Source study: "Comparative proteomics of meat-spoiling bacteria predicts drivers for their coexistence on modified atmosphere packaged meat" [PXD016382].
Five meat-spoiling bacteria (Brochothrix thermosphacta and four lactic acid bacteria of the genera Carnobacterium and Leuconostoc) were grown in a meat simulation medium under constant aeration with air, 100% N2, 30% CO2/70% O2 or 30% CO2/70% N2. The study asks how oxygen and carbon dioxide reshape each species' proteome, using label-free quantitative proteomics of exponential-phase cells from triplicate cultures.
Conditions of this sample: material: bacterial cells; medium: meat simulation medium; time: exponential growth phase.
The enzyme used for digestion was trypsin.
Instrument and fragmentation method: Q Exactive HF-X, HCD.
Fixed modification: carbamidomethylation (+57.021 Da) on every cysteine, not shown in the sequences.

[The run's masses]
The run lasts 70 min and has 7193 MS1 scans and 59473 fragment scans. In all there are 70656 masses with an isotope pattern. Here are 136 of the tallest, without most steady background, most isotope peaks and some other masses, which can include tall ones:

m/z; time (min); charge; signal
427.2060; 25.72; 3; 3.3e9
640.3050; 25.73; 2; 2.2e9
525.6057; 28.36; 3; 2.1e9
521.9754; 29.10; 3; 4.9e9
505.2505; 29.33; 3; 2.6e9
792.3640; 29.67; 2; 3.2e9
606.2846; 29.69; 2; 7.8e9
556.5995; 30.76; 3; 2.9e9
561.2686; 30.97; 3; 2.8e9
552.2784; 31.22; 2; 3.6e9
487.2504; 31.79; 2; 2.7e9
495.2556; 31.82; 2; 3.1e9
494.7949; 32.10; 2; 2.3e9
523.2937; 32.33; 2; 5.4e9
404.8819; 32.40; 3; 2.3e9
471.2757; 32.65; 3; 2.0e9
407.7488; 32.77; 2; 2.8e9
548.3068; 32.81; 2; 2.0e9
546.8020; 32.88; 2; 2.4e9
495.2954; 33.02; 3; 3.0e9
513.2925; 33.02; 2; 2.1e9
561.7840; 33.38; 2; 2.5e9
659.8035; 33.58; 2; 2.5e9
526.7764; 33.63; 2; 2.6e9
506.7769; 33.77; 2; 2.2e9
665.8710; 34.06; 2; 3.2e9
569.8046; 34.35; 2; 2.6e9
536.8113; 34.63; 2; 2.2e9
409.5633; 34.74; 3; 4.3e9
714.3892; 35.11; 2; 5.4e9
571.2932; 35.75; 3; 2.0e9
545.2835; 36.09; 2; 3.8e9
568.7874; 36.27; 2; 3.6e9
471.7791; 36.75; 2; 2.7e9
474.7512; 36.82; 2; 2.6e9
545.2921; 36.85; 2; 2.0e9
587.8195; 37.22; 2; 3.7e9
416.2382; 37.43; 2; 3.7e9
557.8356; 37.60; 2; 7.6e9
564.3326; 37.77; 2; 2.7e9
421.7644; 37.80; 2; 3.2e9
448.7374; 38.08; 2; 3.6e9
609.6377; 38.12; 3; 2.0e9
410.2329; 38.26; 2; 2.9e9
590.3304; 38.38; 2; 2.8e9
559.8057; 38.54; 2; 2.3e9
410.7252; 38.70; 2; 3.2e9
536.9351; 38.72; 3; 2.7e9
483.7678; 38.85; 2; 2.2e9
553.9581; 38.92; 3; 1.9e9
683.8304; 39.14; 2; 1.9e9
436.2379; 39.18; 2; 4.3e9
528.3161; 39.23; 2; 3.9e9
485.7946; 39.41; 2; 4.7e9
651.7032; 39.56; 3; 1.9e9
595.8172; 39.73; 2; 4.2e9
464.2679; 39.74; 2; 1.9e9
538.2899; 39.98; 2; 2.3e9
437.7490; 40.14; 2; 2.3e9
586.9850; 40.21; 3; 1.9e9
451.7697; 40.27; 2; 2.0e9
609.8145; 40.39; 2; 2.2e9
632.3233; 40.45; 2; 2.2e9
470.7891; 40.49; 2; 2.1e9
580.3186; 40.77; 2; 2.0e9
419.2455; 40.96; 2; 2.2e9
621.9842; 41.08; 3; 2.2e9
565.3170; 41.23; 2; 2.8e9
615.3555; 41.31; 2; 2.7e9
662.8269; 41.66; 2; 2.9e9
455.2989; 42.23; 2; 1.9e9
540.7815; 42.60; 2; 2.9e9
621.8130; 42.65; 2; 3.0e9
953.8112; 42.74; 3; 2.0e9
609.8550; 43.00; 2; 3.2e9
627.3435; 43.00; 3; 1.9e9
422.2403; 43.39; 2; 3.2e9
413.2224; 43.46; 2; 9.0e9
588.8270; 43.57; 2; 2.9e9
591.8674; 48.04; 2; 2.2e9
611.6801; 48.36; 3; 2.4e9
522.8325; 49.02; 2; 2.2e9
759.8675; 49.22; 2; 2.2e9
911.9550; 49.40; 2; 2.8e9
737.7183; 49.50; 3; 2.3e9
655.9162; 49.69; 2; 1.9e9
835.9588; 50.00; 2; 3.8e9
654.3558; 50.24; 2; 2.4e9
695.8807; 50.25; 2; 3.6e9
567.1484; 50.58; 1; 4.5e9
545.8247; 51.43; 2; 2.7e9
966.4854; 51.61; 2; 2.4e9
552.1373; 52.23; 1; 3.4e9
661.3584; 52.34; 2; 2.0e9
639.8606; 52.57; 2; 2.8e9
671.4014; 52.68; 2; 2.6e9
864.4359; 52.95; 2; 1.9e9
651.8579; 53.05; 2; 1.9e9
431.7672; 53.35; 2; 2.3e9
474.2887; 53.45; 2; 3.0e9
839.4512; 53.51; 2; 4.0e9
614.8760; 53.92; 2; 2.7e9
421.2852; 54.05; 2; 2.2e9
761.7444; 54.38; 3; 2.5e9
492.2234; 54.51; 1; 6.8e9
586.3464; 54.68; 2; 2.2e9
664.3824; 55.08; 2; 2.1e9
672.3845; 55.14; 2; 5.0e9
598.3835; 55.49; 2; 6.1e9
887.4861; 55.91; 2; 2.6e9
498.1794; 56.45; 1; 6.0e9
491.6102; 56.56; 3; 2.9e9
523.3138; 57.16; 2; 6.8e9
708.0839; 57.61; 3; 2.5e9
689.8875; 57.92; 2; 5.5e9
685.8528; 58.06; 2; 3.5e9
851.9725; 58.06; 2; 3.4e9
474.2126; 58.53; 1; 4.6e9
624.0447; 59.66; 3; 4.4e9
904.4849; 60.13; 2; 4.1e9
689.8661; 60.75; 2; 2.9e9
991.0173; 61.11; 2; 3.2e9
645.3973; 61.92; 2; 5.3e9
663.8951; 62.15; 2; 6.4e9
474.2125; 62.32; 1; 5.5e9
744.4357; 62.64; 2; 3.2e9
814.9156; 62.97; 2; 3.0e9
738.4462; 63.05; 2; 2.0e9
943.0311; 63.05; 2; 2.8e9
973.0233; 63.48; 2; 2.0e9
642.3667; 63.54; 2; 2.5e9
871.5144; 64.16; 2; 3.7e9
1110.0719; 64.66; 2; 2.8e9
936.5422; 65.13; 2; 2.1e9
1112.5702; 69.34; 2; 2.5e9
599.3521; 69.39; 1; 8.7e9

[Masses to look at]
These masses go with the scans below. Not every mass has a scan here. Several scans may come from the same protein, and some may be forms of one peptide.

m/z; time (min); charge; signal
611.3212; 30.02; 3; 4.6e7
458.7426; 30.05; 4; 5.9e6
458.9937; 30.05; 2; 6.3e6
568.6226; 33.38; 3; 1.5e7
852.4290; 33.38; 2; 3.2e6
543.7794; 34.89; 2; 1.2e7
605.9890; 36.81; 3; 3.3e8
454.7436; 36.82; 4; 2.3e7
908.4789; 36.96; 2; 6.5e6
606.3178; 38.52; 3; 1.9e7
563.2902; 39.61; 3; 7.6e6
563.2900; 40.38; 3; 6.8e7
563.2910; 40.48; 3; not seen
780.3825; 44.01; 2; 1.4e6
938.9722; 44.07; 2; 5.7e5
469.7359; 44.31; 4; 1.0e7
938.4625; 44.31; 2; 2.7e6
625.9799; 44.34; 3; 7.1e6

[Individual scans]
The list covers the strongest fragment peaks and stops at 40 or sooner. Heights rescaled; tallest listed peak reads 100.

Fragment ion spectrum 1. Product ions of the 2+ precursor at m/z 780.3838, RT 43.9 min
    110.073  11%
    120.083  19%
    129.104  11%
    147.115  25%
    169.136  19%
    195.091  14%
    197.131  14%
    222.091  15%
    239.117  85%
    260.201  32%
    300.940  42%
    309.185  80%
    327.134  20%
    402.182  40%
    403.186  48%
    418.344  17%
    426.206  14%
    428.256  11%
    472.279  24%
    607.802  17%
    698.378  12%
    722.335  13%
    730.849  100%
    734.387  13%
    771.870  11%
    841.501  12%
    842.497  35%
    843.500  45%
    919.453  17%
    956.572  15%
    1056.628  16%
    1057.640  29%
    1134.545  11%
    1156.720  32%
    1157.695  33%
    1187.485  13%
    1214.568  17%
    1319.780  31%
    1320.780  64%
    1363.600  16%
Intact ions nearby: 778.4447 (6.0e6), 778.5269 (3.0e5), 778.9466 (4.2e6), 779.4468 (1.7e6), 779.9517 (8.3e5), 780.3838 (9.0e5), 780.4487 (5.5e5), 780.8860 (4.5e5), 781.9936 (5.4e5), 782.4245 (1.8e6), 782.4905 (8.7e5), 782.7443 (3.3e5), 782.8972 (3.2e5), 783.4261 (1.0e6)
Peak assignments:
- 730.849: y13^2
- 260.201: y2
- 147.115: y1
- 327.134: int PND
- 169.136: a2
- 426.206: b4
- 197.131: b2
- 734.387: y6
- 722.335: y13-NH3^2
- 1187.485: b11
- 771.870: p-NH3^2
- 129.104: y1-H2O
Best candidate: VPNDSQANMDDILK
Match probability: 0.99
From: PTS system mannose-specific EIIAB component (CKN69_02930, A0A2R8A4Z0)

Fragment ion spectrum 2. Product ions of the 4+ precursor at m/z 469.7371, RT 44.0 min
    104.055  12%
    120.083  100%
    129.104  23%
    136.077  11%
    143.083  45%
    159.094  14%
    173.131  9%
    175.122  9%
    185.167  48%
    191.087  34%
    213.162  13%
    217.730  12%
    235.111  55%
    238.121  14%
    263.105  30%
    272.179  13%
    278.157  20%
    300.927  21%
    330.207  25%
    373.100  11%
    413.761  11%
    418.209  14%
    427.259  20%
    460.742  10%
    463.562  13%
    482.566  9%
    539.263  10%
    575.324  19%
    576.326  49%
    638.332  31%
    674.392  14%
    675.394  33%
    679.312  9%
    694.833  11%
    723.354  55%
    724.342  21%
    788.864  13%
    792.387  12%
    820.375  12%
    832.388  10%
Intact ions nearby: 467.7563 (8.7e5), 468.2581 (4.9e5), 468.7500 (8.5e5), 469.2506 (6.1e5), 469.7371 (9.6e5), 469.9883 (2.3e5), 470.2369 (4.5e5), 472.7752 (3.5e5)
Peak assignments:
- 120.083: imm F
- 723.354: y12^2
- 185.167: a2
- 129.104: y1-H2O
- 278.157: y2
- 463.562: y11^3
- 213.162: b2
- 788.864: y13^2
- 820.375: y6
- 104.055: imm M
- 694.833: y11^2
- 832.388: y14^2
- 482.566: y12^3
Best candidate: VLSMGPEDVKHFEEMK
Match probability: 0.90
From: PTS system mannose-specific EIIAB component (CKN69_02930, A0A2R8A4Z0)

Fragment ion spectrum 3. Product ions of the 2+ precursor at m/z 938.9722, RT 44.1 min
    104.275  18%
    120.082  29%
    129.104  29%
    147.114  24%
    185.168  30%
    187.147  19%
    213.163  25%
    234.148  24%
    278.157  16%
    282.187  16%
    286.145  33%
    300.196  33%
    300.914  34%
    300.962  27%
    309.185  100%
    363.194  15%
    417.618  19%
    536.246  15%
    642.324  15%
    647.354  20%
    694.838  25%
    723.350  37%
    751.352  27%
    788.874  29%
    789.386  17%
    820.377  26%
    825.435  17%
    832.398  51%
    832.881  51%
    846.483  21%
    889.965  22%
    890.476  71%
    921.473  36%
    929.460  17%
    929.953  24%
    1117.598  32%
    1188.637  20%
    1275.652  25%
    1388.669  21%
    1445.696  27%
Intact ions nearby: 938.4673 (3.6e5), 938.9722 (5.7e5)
Peak assignments:
- 723.350: y12^2
- 300.196: b3
- 185.168: a2
- 788.874: y13^2
- 129.104: y1-H2O
- 120.082: imm F
- 1445.696: y12
- 820.377: y6
- 213.163: b2
- 694.838: y11^2
- 147.114: y1
- 929.953: p-NH3^2
- 1388.669: y11
- 929.460: p-H2O^2
- 278.157: y2
- 282.187: b3-H2O
- 536.246: y4
Best candidate: VLSMGPEDVKHFEEMK via the M+1 peak
Match probability: 0.99
From: PTS system mannose-specific EIIAB component (CKN69_02930, A0A2R8A4Z0)

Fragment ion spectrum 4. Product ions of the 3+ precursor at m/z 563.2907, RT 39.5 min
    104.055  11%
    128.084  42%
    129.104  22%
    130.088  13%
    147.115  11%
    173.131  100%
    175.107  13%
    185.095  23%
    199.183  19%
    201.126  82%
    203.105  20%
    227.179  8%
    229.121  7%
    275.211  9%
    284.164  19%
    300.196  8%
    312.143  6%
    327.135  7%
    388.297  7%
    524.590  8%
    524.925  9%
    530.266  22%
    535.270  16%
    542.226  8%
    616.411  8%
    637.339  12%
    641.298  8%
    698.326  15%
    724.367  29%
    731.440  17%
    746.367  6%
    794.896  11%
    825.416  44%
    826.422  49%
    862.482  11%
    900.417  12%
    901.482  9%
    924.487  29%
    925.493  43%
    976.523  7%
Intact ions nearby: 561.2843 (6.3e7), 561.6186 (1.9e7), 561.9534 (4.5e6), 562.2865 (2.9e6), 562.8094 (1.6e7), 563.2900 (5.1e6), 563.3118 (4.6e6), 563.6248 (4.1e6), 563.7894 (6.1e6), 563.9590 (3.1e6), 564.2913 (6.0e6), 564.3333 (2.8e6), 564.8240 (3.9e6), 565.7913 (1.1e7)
Against scan 1, this peptide measures about 128.10 Da heavier. Recurring here: that scan's y1. Moved by the same mass, divided by the ion's charge: that scan's y2 to 388.297 (y3 here), y6 to 862.482 (y7 here), y13^2 to 794.896 (y14^2 here).
Peak assignments:
- 530.266: y14^3
- 129.104: y1-H2O
- 731.440: y6
- 130.088: y1-NH3
- 862.482: y7
- 104.055: imm M
- 794.896: y14^2
- 147.115: y1
- 275.211: y2
- 616.411: y5
- 300.196: y5-NH3^2
- 641.298: b6
- 976.523: y8
- 388.297: y3
- 746.367: y13^2
Best candidate: VPNDSQANMDDILKK
Match probability: 0.99
From: PTS system mannose-specific EIIAB component (CKN69_02930, A0A2R8A4Z0)

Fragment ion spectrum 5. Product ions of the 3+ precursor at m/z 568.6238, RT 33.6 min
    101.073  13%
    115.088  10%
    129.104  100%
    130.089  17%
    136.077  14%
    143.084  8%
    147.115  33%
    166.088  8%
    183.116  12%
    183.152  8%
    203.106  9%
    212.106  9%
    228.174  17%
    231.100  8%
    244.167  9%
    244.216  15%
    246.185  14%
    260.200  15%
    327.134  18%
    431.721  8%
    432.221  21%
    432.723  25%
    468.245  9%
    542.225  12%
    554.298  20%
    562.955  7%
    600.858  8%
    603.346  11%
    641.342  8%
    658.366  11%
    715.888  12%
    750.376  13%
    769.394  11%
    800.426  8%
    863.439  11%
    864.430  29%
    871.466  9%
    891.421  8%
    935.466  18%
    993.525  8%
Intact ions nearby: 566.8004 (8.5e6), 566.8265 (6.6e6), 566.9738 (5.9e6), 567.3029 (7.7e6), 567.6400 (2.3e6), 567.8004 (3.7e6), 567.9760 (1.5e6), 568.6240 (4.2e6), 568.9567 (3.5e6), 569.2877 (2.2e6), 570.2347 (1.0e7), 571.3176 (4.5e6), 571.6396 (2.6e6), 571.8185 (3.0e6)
Peak assignments:
- 129.104: y1-H2O
- 147.115: y1
- 864.430: y7
- 432.723: y7^2
- 554.298: b5
- 935.466: y8
- 327.134: int PND
- 228.174: b2
- 130.089: y1-NH3
- 260.200: y2
- 101.073: imm Q
- 750.376: y6
- 542.225: int PNDSQ
- 603.346: y5
- 769.394: b7
- 871.466: y8-CH4SO
- 800.426: y7-CH4SO
- 641.342: b6
- 562.955: p-NH3^3
Best candidate: KVPNDSQANM(ox)DDILK
Match probability: 0.99
From: PTS system mannose-specific EIIAB component (CKN69_02930, A0A2R8A4Z0)

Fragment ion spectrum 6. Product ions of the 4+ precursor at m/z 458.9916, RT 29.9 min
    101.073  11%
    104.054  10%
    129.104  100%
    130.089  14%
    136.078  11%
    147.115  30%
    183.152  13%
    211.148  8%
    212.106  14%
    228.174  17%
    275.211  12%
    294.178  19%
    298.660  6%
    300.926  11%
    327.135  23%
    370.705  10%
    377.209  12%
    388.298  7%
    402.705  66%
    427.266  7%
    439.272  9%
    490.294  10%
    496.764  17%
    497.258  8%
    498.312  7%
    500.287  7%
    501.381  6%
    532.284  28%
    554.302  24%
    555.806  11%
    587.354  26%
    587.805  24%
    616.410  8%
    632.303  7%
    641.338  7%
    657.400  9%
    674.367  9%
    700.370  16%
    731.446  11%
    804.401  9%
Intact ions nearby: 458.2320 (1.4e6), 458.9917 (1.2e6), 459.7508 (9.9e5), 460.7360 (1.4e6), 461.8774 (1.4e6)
Peak assignments:
- 129.104: y1-H2O
- 147.115: y1
- 532.284: y9^2
- 587.805: y10-NH3^2
- 554.302: b5
- 327.135: int PND
- 228.174: b2
- 496.764: y8^2
- 130.089: y1-NH3
- 275.211: y2
- 101.073: imm Q
- 731.446: y6
- 104.054: imm M
- 439.272: b4
- 616.410: y5
- 211.148: b2-NH3
- 641.338: b6
- 388.298: y3
- 500.287: y9-CH4SO^2
- 501.381: y4
Best candidate: KVPNDSQANM(ox)DDILKK via the M+1 peak
Match probability: 0.98
From: PTS system mannose-specific EIIAB component (CKN69_02930, A0A2R8A4Z0)

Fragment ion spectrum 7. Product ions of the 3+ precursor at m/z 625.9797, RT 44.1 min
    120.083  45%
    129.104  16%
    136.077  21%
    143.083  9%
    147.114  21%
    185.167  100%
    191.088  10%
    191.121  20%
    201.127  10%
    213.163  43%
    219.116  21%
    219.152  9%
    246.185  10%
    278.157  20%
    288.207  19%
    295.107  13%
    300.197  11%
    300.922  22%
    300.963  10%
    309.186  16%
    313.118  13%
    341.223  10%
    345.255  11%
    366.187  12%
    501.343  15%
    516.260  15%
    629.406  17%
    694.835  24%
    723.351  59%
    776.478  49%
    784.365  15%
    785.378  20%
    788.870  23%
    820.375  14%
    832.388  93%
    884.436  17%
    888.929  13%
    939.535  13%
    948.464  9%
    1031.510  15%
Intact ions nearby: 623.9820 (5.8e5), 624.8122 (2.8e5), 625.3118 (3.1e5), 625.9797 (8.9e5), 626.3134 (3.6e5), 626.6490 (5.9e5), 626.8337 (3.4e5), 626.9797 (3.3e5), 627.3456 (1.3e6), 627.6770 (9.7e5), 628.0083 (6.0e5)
The same neutral mass as scan 2, at another charge and at about the same time. Recurring here: scan 2's b2, y2, y6, y11^2, y12^2, y13^2 and y14^2.
Peak assignments:
- 185.167: a2
- 832.388: y14^2
- 723.351: y12^2
- 120.083: imm F
- 213.163: b2
- 694.835: y11^2
- 788.870: y13^2
- 147.114: y1
- 278.157: y2
- 129.104: y1-H2O
- 820.375: y6
- 888.929: y15^2
- 300.197: b3
- 201.127: int LS
- 948.464: y7
Best candidate: VLSMGPEDVKHFEEMK
Match probability: 0.99
From: PTS system mannose-specific EIIAB component (CKN69_02930, A0A2R8A4Z0)

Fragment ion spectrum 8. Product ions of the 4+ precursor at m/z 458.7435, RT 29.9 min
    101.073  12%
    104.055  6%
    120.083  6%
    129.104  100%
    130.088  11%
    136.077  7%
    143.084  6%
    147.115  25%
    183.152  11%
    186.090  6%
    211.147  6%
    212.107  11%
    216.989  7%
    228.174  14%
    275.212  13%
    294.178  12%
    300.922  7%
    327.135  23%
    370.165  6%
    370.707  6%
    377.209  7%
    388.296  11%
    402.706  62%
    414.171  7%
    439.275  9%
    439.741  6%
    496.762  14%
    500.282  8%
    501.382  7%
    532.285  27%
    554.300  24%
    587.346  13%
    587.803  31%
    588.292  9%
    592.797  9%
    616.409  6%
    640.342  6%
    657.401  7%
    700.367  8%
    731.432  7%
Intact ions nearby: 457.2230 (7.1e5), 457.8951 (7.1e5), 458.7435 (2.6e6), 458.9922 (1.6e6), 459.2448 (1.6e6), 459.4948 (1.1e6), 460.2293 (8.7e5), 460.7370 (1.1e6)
Compared with scan 5, the neutral mass is about 128.10 Da heavier. Recurring here: scan 5's b2, b5 and y1. Moved by the same mass, divided by the ion's charge: that scan's y2 to 388.296 (y3 here), y5 to 731.432 (y6 here), y7^2 to 496.762 (y8^2 here).
Peak assignments:
- 129.104: y1-H2O
- 587.803: y10-NH3^2
- 532.285: y9^2
- 147.115: y1
- 554.300: b5
- 327.135: int PND
- 496.762: y8^2
- 228.174: b2
- 275.212: y2
- 101.073: imm Q
- 130.088: y1-NH3
- 388.296: y3
- 439.275: b4
- 500.282: y9-CH4SO^2
- 731.432: y6
- 501.382: y4
- 616.409: y5
- 104.055: imm M
- 211.147: b2-NH3
- 439.741: y7^2
Best candidate: KVPNDSQANM(ox)DDILKK
Match probability: 0.99
From: PTS system mannose-specific EIIAB component (CKN69_02930, A0A2R8A4Z0)

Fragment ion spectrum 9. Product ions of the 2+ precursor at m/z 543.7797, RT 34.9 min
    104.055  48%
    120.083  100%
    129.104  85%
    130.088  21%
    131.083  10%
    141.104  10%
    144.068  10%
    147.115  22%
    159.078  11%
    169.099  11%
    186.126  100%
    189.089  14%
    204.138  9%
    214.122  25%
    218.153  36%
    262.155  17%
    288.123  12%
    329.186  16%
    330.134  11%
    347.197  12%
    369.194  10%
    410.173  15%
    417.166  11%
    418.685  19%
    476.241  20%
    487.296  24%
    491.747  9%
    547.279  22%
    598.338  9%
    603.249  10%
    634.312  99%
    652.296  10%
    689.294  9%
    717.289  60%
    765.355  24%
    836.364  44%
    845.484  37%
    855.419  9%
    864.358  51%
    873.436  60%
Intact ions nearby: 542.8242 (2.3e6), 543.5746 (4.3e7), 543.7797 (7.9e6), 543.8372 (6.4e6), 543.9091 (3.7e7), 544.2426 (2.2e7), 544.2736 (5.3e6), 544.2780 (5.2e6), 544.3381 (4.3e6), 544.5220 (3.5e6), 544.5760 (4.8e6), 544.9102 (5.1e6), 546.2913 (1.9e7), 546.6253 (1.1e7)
Peak assignments:
- 186.126: a2
- 129.104: y1-H2O
- 873.436: y9
- 104.055: imm M
- 214.122: b2
- 147.115: y1
- 130.088: y1-NH3
- 855.419: y9-H2O
- 598.338: y6
- 204.138: y2
Best candidate: NVGSMAHSVGK
Match probability: 0.80
Alternatives: anything else, probability 0.20
From: PTS system mannose-specific EIIAB component (CKN69_02930, A0A2R8A4Z0), if the peptide is right

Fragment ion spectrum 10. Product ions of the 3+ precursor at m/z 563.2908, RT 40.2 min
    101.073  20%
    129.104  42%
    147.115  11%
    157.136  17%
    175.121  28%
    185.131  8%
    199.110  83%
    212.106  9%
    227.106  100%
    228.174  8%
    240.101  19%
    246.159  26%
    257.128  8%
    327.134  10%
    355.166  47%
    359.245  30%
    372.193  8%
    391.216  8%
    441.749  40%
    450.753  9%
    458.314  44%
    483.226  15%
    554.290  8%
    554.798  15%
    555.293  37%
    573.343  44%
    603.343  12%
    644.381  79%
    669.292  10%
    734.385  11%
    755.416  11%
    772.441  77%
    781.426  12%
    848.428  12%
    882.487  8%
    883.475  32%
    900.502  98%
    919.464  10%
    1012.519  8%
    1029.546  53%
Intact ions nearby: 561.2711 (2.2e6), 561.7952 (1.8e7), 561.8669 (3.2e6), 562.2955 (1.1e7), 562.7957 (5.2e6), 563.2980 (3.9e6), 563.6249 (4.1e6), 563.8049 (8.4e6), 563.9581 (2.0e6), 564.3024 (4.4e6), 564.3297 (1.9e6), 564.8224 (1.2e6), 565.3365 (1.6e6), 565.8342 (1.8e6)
Relative to scan 5, the neutral mass is about 16.00 Da lighter. Recurring here: scan 5's b2, y1 and y5. Moved by the same mass: that scan's y6 to 734.385, y7 to 848.428, y8 to 919.464.
Peak assignments:
- 129.104: y1-H2O
- 101.073: imm Q
- 603.343: y5
- 848.428: y7
- 734.385: y6
- 147.115: y1
- 919.464: y8
- 228.174: b2
Best candidate: KVPNDSQANMDDILK
Match probability: 0.90
From: PTS system mannose-specific EIIAB component (CKN69_02930, A0A2R8A4Z0)

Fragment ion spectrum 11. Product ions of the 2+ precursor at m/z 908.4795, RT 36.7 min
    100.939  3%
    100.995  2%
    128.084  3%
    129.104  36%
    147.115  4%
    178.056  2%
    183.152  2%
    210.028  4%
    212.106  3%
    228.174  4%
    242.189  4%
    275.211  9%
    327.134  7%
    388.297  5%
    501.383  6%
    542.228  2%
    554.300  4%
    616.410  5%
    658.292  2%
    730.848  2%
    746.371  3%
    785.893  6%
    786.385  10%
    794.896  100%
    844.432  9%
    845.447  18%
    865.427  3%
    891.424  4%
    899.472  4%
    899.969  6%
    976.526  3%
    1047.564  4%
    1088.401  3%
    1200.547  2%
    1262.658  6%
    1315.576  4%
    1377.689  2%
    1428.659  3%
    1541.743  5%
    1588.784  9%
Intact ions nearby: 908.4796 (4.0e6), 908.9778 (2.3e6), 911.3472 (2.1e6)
Relative to scan 8, the neutral mass is about 16.00 Da lighter. The peaks in common include scan 8's b2, b5, y1, y2, y3, y4 and y5.
Peak assignments:
- 794.896: y14^2
- 129.104: y1-H2O
- 786.385: y14-NH3^2
- 844.432: y15^2
- 275.211: y2
- 1588.784: y14
- 327.134: int PND
- 899.969: p-NH3^2
- 501.383: y4
- 1262.658: y11
- 785.893: y14-H2O^2
- 616.410: y5
- 1541.743: b14
- 388.297: y3
- 1315.576: b12
- 1047.564: y9
- 554.300: b5
- 228.174: b2
- 242.189: int LK
- 899.472: p-H2O^2
- 147.115: y1
- 976.526: y8
- 212.106: int PN
- 1428.659: b13
- 746.371: y13^2
- 1377.689: y12
- 1200.547: b11
- 658.292: b12^2
- 542.228: int PNDSQ
Best candidate: KVPNDSQANMDDILKK
Match probability: 0.99
From: PTS system mannose-specific EIIAB component (CKN69_02930, A0A2R8A4Z0)

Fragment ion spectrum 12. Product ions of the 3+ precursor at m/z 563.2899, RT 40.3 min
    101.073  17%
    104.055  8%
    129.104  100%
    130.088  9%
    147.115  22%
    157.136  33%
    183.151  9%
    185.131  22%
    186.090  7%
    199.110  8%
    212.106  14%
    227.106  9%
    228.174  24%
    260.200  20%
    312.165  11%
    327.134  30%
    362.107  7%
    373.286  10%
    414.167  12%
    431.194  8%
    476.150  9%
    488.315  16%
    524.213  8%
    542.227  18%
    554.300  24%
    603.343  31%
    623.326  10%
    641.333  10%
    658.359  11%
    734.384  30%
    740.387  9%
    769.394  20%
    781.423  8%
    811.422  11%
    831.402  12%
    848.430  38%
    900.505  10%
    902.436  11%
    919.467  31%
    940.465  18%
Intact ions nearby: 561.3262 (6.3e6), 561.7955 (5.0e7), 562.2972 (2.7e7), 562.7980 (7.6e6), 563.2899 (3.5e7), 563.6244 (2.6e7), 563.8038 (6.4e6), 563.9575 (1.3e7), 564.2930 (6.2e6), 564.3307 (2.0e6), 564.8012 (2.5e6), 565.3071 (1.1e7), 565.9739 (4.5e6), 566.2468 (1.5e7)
The same precursor as scan 10 and at about the same time. Shared peaks include that scan's b2, y1, y5, y6, y7 and y8.
Peak assignments:
- 129.104: y1-H2O
- 848.430: y7
- 919.467: y8
- 603.343: y5
- 734.384: y6
- 327.134: int PND
- 228.174: b2
- 554.300: b5
- 147.115: y1
- 260.200: y2
- 769.394: b7
- 542.227: int PNDSQ
- 101.073: imm Q
- 488.315: y4
- 212.106: int PN
- 414.167: int PNDS
- 831.402: y7-NH3
- 312.165: b6-H2O^2
- 902.436: y8-NH3
- 623.326: b6-H2O
- 373.286: y3
- 641.333: b6
- 476.150: int NMDD
- 130.088: y1-NH3
- 104.055: imm M
- 362.107: int MDD
- 186.090: int AN
Best candidate: KVPNDSQANMDDILK
Match probability: 0.99
From: PTS system mannose-specific EIIAB component (CKN69_02930, A0A2R8A4Z0)

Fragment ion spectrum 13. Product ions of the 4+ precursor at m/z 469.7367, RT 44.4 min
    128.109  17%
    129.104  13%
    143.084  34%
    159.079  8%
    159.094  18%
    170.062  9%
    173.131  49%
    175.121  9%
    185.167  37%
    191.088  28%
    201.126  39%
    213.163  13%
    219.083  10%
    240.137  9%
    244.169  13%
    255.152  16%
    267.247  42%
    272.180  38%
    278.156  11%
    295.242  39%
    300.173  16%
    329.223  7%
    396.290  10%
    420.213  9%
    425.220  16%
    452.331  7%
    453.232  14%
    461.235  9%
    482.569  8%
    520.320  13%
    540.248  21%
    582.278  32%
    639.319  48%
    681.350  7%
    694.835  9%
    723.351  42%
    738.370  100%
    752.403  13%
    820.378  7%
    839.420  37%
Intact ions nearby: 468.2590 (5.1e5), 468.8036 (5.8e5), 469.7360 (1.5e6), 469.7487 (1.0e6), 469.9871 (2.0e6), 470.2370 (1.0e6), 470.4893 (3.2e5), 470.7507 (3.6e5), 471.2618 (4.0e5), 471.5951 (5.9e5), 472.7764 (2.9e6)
Same neutral mass as scan 7, at another charge and at about the same time. The peaks in common include scan 7's b2, y2, y6, y11^2 and y12^2.
Peak assignments:
- 723.351: y12^2
- 185.167: a2
- 129.104: y1-H2O
- 213.163: b2
- 278.156: y2
- 694.835: y11^2
- 482.569: y12^3
- 820.378: y6
Best candidate: VLSMGPEDVKHFEEMK
Match probability: 0.90
From: PTS system mannose-specific EIIAB component (CKN69_02930, A0A2R8A4Z0)

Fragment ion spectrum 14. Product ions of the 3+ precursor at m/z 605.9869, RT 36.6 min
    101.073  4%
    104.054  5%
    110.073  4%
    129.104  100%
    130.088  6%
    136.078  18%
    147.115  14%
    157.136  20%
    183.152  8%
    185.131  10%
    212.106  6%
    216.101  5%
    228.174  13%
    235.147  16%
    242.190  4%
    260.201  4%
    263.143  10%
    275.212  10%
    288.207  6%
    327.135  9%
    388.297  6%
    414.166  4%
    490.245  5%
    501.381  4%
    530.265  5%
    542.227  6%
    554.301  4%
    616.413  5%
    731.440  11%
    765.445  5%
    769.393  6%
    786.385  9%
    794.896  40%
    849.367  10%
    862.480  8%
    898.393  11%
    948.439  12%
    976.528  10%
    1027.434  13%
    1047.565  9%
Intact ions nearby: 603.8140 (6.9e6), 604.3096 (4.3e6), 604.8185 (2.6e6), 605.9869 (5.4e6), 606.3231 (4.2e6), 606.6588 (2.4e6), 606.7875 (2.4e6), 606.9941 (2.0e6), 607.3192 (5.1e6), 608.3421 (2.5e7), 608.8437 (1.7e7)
The same neutral mass as scan 11, at another charge and at about the same time. Recurring here: scan 11's y1, y2, y3, y4, y5, y8, y9 and y14^2.
Peak assignments:
- 129.104: y1-H2O
- 794.896: y14^2
- 147.115: y1
- 228.174: b2
- 731.440: y6
- 275.212: y2
- 976.528: y8
- 786.385: y14-NH3^2
- 327.135: int PND
- 1047.565: y9
- 862.480: y7
- 130.088: y1-NH3
- 542.227: int PNDSQ
- 388.297: y3
- 769.393: b7
- 616.413: y5
- 104.054: imm M
- 530.265: y14^3
- 101.073: imm Q
- 554.301: b5
- 501.381: y4
- 414.166: int PNDS
Best candidate: KVPNDSQANMDDILKK
Match probability: 0.99
From: PTS system mannose-specific EIIAB component (CKN69_02930, A0A2R8A4Z0)

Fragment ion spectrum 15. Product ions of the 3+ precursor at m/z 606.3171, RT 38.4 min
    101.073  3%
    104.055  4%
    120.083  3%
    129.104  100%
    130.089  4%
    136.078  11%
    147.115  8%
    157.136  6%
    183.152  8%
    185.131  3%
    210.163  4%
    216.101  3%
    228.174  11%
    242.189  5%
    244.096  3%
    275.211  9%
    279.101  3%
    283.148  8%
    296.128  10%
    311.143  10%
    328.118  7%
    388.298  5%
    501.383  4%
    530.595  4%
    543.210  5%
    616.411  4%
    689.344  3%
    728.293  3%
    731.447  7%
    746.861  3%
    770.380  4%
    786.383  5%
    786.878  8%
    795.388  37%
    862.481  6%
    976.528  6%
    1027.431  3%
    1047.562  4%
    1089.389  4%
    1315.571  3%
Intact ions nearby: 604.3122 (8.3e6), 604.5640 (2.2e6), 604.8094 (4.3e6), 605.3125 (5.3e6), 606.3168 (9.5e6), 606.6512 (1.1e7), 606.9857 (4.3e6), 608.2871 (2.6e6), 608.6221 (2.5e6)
Relative to scan 11, this peptide measures about 0.99 Da heavier. Recurring here: that scan's b2, y1, y2, y3, y4, y5, y8 and y9. Moved by the same mass, divided by the ion's charge: that scan's y13^2 to 746.861, y14^2 to 795.388.
Peak assignments:
- 129.104: y1-H2O
- 795.388: y14^2
- 228.174: b2
- 275.211: y2
- 786.878: y14-NH3^2
- 147.115: y1
- 328.118: int PN(deam)D
- 731.447: y6
- 976.528: y8
- 862.481: y7
- 786.383: y14-H2O^2
- 388.298: y3
- 543.210: int PN(deam)DSQ
- 616.411: y5
- 530.595: y14^3
- 501.383: y4
- 210.163: b2-H2O
- 1047.562: y9
- 770.380: b7
- 104.055: imm M
- 130.089: y1-NH3
- 746.861: y13^2
- 689.344: y12^2
- 101.073: imm Q
Best candidate: KVPN(deam)DSQANMDDILKK
Match probability: 0.98
From: PTS system mannose-specific EIIAB component (CKN69_02930, A0A2R8A4Z0)

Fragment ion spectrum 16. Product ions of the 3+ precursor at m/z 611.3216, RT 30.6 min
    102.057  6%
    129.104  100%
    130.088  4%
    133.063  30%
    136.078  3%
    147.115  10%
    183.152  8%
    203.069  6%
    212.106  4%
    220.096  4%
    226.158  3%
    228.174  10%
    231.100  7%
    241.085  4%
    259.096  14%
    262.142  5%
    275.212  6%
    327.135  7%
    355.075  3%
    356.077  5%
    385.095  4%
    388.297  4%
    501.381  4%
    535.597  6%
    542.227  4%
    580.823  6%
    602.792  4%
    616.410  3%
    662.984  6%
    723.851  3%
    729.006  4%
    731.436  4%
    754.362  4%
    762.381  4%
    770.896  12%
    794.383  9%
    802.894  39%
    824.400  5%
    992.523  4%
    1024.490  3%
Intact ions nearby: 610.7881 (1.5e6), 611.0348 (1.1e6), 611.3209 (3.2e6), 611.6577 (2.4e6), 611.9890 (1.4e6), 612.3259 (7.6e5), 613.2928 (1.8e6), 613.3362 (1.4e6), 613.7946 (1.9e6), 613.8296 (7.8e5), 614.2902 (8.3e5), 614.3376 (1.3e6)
Same neutral mass as scan 8, in a different charge state. The peaks in common include scan 8's b2, y1, y2, y3, y4, y5 and y6.
Peak assignments:
- 129.104: y1-H2O
- 802.894: y14^2
- 770.896: y14-CH4SO^2
- 228.174: b2
- 147.115: y1
- 794.383: y14-NH3^2
- 327.135: int PND
- 535.597: y14^3
- 275.212: y2
- 992.523: y8
- 542.227: int PNDSQ
- 130.088: y1-NH3
- 731.436: y6
- 388.297: y3
- 754.362: y13^2
- 501.381: y4
- 616.410: y5
Best candidate: KVPNDSQANM(ox)DDILKK
Match probability: 0.99
From: PTS system mannose-specific EIIAB component (CKN69_02930, A0A2R8A4Z0)

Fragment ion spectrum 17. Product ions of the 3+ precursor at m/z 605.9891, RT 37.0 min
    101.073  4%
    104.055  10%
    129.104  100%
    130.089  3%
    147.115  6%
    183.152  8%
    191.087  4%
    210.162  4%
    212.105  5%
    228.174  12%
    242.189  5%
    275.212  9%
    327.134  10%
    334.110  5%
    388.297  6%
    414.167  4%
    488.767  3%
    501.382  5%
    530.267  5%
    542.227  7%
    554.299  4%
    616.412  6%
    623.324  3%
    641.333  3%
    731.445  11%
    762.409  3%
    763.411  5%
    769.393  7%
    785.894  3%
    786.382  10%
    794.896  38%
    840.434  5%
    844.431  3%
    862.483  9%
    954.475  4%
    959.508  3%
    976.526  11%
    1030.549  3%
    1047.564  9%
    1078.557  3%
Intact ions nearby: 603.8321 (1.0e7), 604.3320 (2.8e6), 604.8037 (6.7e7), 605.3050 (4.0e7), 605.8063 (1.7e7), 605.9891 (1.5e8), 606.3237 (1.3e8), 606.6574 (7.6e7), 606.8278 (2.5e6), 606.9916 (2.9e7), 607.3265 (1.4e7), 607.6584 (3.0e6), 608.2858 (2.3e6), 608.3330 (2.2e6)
Same neutral mass as scan 11, at another charge and at about the same time. The peaks in common include that scan's y2, y3, y4, y5, y8, y9, y14^2 and y15^2.
Peak assignments:
- 129.104: y1-H2O
- 794.896: y14^2
- 228.174: b2
- 731.445: y6
- 976.526: y8
- 786.382: y14-NH3^2
- 104.055: imm M
- 327.134: int PND
- 1047.564: y9
- 275.212: y2
- 862.483: y7
- 769.393: b7
- 542.227: int PNDSQ
- 147.115: y1
- 616.412: y5
- 388.297: y3
- 530.267: y14^3
- 212.105: int PN
- 501.382: y4
- 840.434: b8
- 242.189: int LK
- 414.167: int PNDS
- 101.073: imm Q
- 954.475: b9
- 210.162: b2-H2O
- 554.299: b5
- 641.333: b6
- 130.089: y1-NH3
- 785.894: y14-H2O^2
- 844.431: y15^2
- 623.324: b6-H2O
- 488.767: y8^2
- 959.508: y8-NH3
Best candidate: KVPNDSQANMDDILKK
Match probability: 0.99
From: PTS system mannose-specific EIIAB component (CKN69_02930, A0A2R8A4Z0)

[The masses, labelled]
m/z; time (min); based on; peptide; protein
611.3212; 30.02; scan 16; KVPNDSQANM(ox)DDILKK; PTS system mannose-specific EIIAB component (A0A2R8A4Z0)
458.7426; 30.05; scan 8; KVPNDSQANM(ox)DDILKK; PTS system mannose-specific EIIAB component (A0A2R8A4Z0)
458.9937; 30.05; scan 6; KVPNDSQANM(ox)DDILKK via the M+1 peak; PTS system mannose-specific EIIAB component (A0A2R8A4Z0)
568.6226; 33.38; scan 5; KVPNDSQANM(ox)DDILK; PTS system mannose-specific EIIAB component (A0A2R8A4Z0)
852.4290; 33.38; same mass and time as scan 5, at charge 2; KVPNDSQANM(ox)DDILK; PTS system mannose-specific EIIAB component (A0A2R8A4Z0)
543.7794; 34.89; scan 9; NVGSMAHSVGK (uncertain); PTS system mannose-specific EIIAB component (A0A2R8A4Z0), if the peptide is right
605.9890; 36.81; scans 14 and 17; KVPNDSQANMDDILKK; PTS system mannose-specific EIIAB component (A0A2R8A4Z0)
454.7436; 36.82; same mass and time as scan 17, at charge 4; KVPNDSQANMDDILKK; PTS system mannose-specific EIIAB component (A0A2R8A4Z0)
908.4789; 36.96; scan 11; KVPNDSQANMDDILKK; PTS system mannose-specific EIIAB component (A0A2R8A4Z0)
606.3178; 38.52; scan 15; KVPN(deam)DSQANMDDILKK; PTS system mannose-specific EIIAB component (A0A2R8A4Z0)
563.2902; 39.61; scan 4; VPNDSQANMDDILKK; PTS system mannose-specific EIIAB component (A0A2R8A4Z0)
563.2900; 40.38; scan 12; KVPNDSQANMDDILK; PTS system mannose-specific EIIAB component (A0A2R8A4Z0)
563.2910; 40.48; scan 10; KVPNDSQANMDDILK; PTS system mannose-specific EIIAB component (A0A2R8A4Z0)
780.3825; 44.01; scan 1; VPNDSQANMDDILK; PTS system mannose-specific EIIAB component (A0A2R8A4Z0)
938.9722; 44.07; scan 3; VLSMGPEDVKHFEEMK via the M+1 peak; PTS system mannose-specific EIIAB component (A0A2R8A4Z0)
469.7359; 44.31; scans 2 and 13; VLSMGPEDVKHFEEMK; PTS system mannose-specific EIIAB component (A0A2R8A4Z0)
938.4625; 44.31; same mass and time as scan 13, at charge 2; VLSMGPEDVKHFEEMK; PTS system mannose-specific EIIAB component (A0A2R8A4Z0)
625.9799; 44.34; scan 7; VLSMGPEDVKHFEEMK; PTS system mannose-specific EIIAB component (A0A2R8A4Z0)

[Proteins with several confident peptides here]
- Scans 1, 2, 3, 4, 5, 6, 7, 8, 10, 11, 12, 13, 14, 15, 16 and 17: 5 peptides of PTS system mannose-specific EIIAB component (CKN69_02930, A0A2R8A4Z0). These scans cover residues 282-297 and 307-322 of its 331 residues. Scan 9 may belong here too.